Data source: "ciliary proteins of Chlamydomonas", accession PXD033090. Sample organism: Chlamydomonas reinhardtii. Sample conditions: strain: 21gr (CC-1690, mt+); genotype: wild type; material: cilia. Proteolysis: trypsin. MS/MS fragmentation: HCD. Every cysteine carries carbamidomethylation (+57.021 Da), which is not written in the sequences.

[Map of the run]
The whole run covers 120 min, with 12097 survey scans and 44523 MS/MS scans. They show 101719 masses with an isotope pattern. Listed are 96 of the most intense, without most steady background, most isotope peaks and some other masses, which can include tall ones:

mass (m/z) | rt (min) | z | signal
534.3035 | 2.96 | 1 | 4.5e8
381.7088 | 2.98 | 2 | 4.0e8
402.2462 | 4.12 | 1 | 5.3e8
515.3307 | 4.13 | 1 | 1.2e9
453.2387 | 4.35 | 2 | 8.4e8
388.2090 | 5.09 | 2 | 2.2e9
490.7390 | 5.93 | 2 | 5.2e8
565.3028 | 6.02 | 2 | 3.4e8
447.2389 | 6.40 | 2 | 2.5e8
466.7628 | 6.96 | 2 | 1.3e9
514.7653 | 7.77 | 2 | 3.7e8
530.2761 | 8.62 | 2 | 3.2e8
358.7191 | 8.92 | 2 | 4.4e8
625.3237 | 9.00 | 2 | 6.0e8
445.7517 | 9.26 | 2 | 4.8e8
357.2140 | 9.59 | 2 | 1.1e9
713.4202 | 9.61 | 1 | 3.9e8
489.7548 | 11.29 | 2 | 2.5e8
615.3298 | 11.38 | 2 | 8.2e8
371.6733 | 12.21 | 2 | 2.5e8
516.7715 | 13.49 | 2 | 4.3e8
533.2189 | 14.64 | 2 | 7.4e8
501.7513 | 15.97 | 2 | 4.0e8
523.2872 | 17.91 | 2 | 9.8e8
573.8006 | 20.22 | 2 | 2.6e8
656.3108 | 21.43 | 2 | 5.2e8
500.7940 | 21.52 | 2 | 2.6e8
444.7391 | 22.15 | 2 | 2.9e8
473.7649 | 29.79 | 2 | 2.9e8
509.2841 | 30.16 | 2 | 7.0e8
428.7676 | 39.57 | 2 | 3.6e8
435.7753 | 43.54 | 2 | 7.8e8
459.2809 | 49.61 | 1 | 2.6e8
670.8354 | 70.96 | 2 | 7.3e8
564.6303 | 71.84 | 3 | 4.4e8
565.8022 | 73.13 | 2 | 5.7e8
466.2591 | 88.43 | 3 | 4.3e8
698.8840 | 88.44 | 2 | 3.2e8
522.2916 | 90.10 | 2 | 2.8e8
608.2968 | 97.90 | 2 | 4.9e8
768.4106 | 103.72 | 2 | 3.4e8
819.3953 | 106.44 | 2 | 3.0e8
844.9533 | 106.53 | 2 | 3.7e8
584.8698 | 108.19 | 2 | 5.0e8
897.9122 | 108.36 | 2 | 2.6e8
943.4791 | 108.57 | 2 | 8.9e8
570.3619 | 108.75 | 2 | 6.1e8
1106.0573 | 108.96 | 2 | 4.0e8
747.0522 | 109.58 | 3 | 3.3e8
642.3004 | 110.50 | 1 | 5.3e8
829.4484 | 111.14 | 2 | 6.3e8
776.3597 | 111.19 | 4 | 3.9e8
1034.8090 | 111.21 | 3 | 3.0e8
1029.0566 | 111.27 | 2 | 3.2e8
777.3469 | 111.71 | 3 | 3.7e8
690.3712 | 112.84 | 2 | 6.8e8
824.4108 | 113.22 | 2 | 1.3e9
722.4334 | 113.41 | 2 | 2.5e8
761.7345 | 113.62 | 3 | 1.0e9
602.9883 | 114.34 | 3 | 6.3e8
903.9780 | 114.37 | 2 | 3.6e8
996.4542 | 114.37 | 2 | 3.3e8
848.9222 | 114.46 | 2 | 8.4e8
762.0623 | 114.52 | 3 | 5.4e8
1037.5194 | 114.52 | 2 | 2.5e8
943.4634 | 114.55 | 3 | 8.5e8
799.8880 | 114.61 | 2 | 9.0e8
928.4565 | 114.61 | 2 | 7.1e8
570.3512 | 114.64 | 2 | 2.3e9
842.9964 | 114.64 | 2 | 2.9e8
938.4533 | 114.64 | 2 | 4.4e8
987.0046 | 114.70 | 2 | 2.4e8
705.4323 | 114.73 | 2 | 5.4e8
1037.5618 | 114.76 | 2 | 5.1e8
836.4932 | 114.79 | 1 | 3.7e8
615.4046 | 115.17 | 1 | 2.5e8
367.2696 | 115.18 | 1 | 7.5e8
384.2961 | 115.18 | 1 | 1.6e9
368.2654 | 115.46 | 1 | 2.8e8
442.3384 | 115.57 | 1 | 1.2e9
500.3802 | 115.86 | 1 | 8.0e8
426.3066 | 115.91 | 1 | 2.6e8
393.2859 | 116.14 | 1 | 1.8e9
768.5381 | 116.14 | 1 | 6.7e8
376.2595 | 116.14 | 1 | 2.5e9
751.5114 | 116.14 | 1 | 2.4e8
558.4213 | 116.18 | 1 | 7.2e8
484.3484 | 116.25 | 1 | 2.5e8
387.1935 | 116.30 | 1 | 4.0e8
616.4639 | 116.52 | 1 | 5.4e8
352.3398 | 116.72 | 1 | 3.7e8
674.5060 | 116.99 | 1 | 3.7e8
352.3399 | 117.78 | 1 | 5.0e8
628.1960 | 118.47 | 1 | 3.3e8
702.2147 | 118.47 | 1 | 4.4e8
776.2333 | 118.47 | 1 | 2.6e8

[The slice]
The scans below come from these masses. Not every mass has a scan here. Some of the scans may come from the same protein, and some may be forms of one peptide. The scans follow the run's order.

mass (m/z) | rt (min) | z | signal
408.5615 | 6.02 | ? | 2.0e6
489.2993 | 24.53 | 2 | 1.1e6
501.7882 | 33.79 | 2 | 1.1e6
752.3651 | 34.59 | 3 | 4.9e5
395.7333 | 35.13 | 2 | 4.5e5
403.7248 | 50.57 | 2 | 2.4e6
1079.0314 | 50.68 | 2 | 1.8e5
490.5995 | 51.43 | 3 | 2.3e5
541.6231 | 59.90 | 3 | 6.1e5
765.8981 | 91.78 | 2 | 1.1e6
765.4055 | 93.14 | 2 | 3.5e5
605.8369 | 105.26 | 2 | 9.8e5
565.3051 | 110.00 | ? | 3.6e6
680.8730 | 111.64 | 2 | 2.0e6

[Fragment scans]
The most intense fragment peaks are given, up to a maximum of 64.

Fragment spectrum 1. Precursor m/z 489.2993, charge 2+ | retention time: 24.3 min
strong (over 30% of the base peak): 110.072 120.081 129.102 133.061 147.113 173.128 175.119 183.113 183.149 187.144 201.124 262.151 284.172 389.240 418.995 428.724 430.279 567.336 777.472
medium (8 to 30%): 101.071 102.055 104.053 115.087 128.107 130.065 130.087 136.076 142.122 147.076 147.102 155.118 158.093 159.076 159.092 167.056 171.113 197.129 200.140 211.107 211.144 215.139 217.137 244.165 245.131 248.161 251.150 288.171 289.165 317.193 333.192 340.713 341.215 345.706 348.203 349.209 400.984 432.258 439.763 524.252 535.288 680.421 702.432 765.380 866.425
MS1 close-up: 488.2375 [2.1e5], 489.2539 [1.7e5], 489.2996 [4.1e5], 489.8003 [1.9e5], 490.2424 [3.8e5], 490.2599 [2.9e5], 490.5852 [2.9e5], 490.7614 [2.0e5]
What each peak is: 175.119: y1 | 317.193: y3 | 430.279: y4 | 567.336: y5 | 284.172: y5(2+) | 680.421: y6 | 340.713: y6(2+) | 777.472: y7 | 389.240: y7(2+) | 201.124: b2 | 158.093: y1-NH3 | 183.113: b2-H2O | 173.128: a2 | 348.203: PLH internal | 110.072: imm H
Candidate: ISPLHLAAR
Confidence in the match: fairly confident, 95%
Alternative assignments: n/a
From: Uncharacterized protein (CHLRE_07g351800v5, A8IU95)

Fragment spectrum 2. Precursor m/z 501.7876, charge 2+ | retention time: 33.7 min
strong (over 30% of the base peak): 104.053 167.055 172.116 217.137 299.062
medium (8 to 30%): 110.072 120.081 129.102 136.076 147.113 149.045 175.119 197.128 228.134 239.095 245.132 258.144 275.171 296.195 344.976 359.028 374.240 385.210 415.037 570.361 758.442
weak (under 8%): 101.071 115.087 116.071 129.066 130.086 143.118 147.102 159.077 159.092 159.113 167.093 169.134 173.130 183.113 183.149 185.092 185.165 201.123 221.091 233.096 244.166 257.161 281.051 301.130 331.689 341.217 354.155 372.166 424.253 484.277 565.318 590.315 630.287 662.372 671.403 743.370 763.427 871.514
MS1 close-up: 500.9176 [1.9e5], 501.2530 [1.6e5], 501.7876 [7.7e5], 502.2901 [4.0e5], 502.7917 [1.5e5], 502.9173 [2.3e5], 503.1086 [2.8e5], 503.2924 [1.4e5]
What each peak is: 147.113: y1 | 275.171: y2 | 374.240: y3 | 570.361: y5 | 671.403: y6 | 758.442: y7 | 245.132: b2 | 129.102: y1-H2O | 130.086: y1-NH3 | 257.161: y2-H2O | 258.144: y2-NH3 | 217.137: a2 | 296.195: PVV internal | 385.210: STPV internal | 424.253: PVVQ internal | 101.071: imm Q | 104.053: imm M
Candidate: MLSTPVVQK
Confidence in the match: confident, 99%
Alternative assignments: n/a
From: PAS domain-containing protein (CHLRE_10g429750v5, A0A2K3D9S2)

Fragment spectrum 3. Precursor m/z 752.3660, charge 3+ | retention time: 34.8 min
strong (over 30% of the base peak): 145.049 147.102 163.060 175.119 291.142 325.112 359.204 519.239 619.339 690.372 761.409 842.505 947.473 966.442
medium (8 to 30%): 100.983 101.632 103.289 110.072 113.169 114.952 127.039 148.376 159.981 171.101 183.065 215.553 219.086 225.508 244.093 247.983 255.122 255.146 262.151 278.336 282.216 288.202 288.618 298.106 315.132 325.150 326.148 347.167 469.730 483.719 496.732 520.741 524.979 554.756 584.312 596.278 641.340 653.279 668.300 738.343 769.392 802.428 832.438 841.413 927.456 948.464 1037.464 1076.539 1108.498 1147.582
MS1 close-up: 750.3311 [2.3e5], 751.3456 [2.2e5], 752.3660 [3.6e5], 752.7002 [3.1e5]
What each peak is: 175.119: y1 | 288.202: y2 | 619.339: y5 | 690.372: y6 | 761.409: y7 | 832.438: y8 | 947.473: y9 | 596.278: b7 | 738.343: b9 | 966.442: b12 | 483.719: b12(2+) | 1037.464: b13 | 519.239: b13(2+) | 1108.498: b14 | 554.756: b14(2+) | 325.150: b8-H2O(2+) | 110.072: imm H
Candidate: AASSAAHAAGGNAAAQDAAATTELR isolated at M+1
Confidence in the match: confident, 98%
Alternative assignments: n/a
From: PAS domain-containing protein (CHLRE_10g429750v5, A0A2K3D9S2)

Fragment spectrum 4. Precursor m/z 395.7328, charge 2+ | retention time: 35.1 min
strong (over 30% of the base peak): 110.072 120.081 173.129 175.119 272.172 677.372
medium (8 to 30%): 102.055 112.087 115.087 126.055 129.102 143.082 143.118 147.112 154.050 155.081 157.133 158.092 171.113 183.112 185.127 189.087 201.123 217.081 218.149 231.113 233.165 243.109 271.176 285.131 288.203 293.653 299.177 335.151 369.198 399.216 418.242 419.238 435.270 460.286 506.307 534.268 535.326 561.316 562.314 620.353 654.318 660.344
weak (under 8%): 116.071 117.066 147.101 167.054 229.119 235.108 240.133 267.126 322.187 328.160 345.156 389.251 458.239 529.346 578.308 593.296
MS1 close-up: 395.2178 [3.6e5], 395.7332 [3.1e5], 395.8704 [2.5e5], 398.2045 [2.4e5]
What each peak is: 175.119: y1 | 288.203: y2 | 435.270: y3 | 506.307: y4 | 620.353: y5 | 677.372: y6 | 171.113: b2 | 158.092: y1-NH3 | 271.176: y2-NH3 | 418.242: y3-NH3 | 660.344: y6-NH3 | 143.118: a2 | 243.109: GNA internal | 112.087: imm R-NH3 | 120.081: imm F
Candidate: LGNAFLR
Confidence in the match: confident, 99%
Alternative assignments: n/a
From: PAS domain-containing protein (CHLRE_10g429750v5, A0A2K3D9S2)

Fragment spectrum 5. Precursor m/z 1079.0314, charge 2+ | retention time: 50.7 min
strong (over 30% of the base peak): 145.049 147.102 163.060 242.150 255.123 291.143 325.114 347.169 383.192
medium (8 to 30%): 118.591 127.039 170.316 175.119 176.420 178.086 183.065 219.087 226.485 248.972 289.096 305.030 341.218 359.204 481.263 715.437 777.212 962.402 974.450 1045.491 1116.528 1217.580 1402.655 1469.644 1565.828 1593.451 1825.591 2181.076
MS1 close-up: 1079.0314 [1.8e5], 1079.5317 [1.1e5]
What each peak is: 175.119: y1 | 359.204: y3 | 974.450: y11 | 1045.491: y12 | 1116.528: y13 | 1217.580: y14 | 1402.655: y16 | 242.150: b3 | 341.218: b4
Candidate: AVAVVEDANATAAGGGGATSQPSR
Confidence in the match: fairly confident, 90%
Alternative assignments: n/a
From: PAS domain-containing protein (CHLRE_10g429750v5, A0A2K3D9S2)

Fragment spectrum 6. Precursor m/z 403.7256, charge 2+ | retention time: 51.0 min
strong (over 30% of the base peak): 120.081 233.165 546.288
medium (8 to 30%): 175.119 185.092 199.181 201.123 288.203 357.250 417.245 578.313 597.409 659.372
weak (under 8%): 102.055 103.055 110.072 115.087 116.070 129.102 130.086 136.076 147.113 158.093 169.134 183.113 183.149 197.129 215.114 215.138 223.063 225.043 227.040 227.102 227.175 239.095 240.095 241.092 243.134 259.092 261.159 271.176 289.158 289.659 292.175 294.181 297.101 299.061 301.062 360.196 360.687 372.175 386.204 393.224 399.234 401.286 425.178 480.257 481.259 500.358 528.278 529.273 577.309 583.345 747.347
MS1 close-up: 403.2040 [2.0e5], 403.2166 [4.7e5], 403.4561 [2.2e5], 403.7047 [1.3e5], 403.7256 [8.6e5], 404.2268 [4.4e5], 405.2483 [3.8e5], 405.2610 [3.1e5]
What each peak is: 417.245: y4 | 659.372: y6 | 261.159: b2 | 546.288: b5 | 399.234: y4-H2O | 528.278: b5-H2O | 233.165: a2 | 215.138: LE-CO internal | 243.134: LE internal | 102.055: imm E | 120.081: imm F
Candidate: FLEGVKN
Confidence in the match: fairly confident, 90%
Alternative assignments: n/a
From: PAS domain-containing protein (CHLRE_10g429750v5, A0A2K3D9S2)

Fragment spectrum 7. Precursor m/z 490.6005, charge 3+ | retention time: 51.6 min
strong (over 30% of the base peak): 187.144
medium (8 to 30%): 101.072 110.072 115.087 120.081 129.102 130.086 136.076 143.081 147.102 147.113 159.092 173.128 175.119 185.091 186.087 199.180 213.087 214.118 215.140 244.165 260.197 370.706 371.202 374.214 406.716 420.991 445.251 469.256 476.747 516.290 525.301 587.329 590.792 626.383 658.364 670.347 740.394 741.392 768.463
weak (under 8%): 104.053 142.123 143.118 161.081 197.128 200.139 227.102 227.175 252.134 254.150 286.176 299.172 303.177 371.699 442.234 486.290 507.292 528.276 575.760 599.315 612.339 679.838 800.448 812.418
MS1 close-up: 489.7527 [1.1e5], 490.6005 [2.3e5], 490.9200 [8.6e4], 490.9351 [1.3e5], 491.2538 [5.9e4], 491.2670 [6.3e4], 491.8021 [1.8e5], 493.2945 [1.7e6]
What each peak is: 175.119: y1 | 303.177: y3 | 374.214: y4 | 445.251: y5 | 516.290: y6 | 587.329: y7 | 658.364: y8 | 800.448: y10 | 200.139: b2 | 528.276: b6 | 599.315: b7 | 670.347: b8 | 741.392: b9 | 371.202: b9(2+) | 812.418: b10 | 406.716: b10(2+) | 442.234: b11(2+) | 254.150: b3-NH3 | 214.118: AAA internal
Candidate: KAAADAAAAAAAAAAGAR
Confidence in the match: confident, 99%
Alternative assignments: n/a
From: PAS domain-containing protein (CHLRE_10g429750v5, A0A2K3D9S2)

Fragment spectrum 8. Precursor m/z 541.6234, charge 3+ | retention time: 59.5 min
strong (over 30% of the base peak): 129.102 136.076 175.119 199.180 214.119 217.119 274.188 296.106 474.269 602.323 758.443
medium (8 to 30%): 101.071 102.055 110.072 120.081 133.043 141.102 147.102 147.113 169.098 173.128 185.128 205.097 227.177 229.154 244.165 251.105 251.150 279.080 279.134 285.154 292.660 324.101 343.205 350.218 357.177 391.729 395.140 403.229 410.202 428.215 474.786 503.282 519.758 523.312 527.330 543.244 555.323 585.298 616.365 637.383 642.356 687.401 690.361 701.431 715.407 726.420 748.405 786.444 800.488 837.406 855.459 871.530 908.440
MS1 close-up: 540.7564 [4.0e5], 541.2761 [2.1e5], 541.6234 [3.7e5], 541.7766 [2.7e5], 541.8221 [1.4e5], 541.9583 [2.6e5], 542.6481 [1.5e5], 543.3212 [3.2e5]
What each peak is: 175.119: y1 | 274.188: y2 | 403.229: y3 | 474.269: y4 | 602.323: y5 | 715.407: y6 | 786.444: y7 | 251.150: b2 | 350.218: b3 | 837.406: b7 | 908.440: b8 | 585.298: y5-NH3 | 292.660: y5-H2O(2+) | 690.361: b6-H2O | 410.202: b7-H2O(2+) | 357.177: VQE internal | 428.215: QAEV internal | 101.071: imm Q | 102.055: imm E | 110.072: imm H
Candidate: IHVQETEALQAEVR
Confidence in the match: confident, 99%
Alternative assignments: n/a
From: Uncharacterized protein (CHLRE_07g317850v5, A8I6L8)

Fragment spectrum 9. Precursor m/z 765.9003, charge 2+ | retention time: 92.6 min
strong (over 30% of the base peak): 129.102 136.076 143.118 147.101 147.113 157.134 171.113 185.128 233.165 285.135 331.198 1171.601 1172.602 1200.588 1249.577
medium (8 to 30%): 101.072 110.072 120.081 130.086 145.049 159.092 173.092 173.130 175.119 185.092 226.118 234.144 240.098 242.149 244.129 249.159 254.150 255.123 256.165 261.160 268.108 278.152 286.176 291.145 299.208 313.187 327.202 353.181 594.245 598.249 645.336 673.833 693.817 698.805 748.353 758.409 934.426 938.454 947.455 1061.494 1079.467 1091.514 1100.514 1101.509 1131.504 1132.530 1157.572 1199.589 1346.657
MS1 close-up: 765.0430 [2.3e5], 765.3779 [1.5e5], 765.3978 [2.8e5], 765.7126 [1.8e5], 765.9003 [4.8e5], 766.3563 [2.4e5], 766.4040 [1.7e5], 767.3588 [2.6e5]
What each peak is: 147.113: y1 | 1091.514: y10 | 1346.657: y13 | 673.833: y13(2+) | 185.128: b2 | 256.165: b3 | 327.202: b4 | 129.102: y1-H2O | 130.086: y1-NH3 | 244.129: y2-NH3 | 157.134: a2 | 299.208: a4
Candidate: IAAALPGMESVTQ[+0.9840]NK
Confidence in the match: tentative, 45%
Alternative assignments: IAAALPGMESVTQN[+0.9840]K - doubtful, 15%
Localization is not certain.
From: Uncharacterized protein (CHLRE_01g047550v5, A8HN42), if the peptide is right

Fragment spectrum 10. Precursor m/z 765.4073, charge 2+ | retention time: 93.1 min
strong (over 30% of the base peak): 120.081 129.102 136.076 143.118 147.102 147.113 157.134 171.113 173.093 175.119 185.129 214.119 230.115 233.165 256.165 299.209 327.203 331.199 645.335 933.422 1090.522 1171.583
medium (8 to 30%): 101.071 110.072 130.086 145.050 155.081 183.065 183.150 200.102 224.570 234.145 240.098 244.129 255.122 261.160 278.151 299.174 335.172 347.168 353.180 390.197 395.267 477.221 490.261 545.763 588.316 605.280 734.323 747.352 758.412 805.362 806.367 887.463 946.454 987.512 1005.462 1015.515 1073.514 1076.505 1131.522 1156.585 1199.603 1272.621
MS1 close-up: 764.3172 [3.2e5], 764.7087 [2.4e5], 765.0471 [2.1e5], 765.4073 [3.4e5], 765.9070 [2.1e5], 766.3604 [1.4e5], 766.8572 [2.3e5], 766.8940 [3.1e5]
What each peak is: 147.113: y1 | 261.160: y2 | 490.261: y4 | 1090.522: y10 | 545.763: y10(2+) | 185.129: b2 | 256.165: b3 | 327.203: b4 | 129.102: y1-H2O | 130.086: y1-NH3 | 244.129: y2-NH3 | 157.134: a2 | 299.209: a4 | 214.119: AAA internal | 101.071: imm Q
Candidate: IAAALPGMESVTQNK
Confidence in the match: fairly confident, 85%
Alternative assignments: n/a
From: Uncharacterized protein (CHLRE_01g047550v5, A8HN42)

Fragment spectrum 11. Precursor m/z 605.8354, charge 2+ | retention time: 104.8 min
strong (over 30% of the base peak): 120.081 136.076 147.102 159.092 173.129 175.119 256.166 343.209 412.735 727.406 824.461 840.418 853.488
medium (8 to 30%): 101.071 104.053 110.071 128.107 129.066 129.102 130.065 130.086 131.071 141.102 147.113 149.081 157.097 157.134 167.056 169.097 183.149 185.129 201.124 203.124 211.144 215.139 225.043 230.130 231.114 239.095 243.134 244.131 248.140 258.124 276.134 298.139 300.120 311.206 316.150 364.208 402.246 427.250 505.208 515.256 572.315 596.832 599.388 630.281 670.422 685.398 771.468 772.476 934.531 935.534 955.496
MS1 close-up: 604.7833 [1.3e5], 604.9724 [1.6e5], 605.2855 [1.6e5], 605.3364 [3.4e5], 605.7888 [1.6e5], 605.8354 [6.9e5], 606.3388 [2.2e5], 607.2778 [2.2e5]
What each peak is: 175.119: y1 | 402.246: y3 | 727.406: y6 | 364.208: y6(2+) | 824.461: y7 | 412.735: y7(2+) | 955.496: y8 | 157.097: b2 | 256.166: b3 | 129.102: a2 | 596.832: p-H2O(2+) | 104.053: imm M
Candidate: VGVMPPLDNIR
Confidence in the match: confident, 99%
Alternative assignments: n/a
From: PAS domain-containing protein (CHLRE_10g429750v5, A0A2K3D9S2)

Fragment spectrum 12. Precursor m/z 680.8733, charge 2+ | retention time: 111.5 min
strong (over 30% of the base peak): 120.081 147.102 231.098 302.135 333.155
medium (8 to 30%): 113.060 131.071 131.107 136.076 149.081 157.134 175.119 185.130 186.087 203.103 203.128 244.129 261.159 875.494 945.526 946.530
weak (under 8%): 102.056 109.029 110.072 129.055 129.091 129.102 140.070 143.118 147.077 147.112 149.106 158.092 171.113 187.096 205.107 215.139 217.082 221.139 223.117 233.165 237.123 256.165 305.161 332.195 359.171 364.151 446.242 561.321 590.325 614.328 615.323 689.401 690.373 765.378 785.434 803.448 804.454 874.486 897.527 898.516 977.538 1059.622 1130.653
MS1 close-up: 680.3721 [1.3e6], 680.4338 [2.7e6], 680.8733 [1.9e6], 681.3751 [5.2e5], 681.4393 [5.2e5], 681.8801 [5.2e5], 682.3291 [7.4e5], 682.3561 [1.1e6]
What each peak is: 147.112: y1 | 561.321: y5 | 690.373: y6 | 803.448: y7 | 874.486: y8 | 945.526: y9 | 231.098: b2 | 302.135: b3 | 129.102: y1-H2O | 785.434: y7-H2O | 203.103: a2 | 102.056: imm E | 804.454: y7+i | 875.494: y8+i | 946.530: y9+i
Candidate: TEAIAALESDLVK isolated at M+1
Confidence in the match: confident, 99%
Alternative assignments: n/a
From: Uncharacterized protein (CHLRE_07g317850v5, A8I6L8)

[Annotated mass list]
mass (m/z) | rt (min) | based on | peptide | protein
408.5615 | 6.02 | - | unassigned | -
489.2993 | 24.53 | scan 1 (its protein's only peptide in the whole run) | ISPLHLAAR | Uncharacterized protein (A8IU95) (rests on one peptide)
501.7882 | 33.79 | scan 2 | MLSTPVVQK | PAS domain-containing protein (A0A2K3D9S2)
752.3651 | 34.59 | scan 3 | AASSAAHAAGGNAAAQDAAATTELR isolated at M+1 | PAS domain-containing protein (A0A2K3D9S2)
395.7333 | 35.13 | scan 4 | LGNAFLR | PAS domain-containing protein (A0A2K3D9S2)
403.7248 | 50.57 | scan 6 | FLEGVKN | PAS domain-containing protein (A0A2K3D9S2)
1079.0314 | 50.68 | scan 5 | AVAVVEDANATAAGGGGATSQPSR | PAS domain-containing protein (A0A2K3D9S2)
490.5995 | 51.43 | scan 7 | KAAADAAAAAAAAAAGAR | PAS domain-containing protein (A0A2K3D9S2)
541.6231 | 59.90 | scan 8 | IHVQETEALQAEVR | Uncharacterized protein (A8I6L8)
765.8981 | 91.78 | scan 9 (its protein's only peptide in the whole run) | IAAALPGMESVTQ[+0.9840]NK (only a guess) | Uncharacterized protein (A8HN42), if the peptide is right (rests on one peptide)
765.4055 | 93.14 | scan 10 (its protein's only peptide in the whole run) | IAAALPGMESVTQNK | Uncharacterized protein (A8HN42) (rests on one peptide)
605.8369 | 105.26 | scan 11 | VGVMPPLDNIR | PAS domain-containing protein (A0A2K3D9S2)
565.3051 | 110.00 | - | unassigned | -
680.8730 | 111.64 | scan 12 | TEAIAALESDLVK isolated at M+1 | Uncharacterized protein (A8I6L8)

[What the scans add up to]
- Scans 2, 3, 4, 5, 6, 7 and 11: 7 peptides of PAS domain-containing protein (CHLRE_10g429750v5, A0A2K3D9S2). These scans cover residues 578-584, 1009-1033, 1053-1063, 1268-1291, 1686-1703, 2167-2175 and 2322-2328 of its 2865 residues.
- Scans 8 and 12: 2 peptides of Uncharacterized protein (CHLRE_07g317850v5, A8I6L8). These scans cover residues 72-84 and 221-234 of its 446 residues.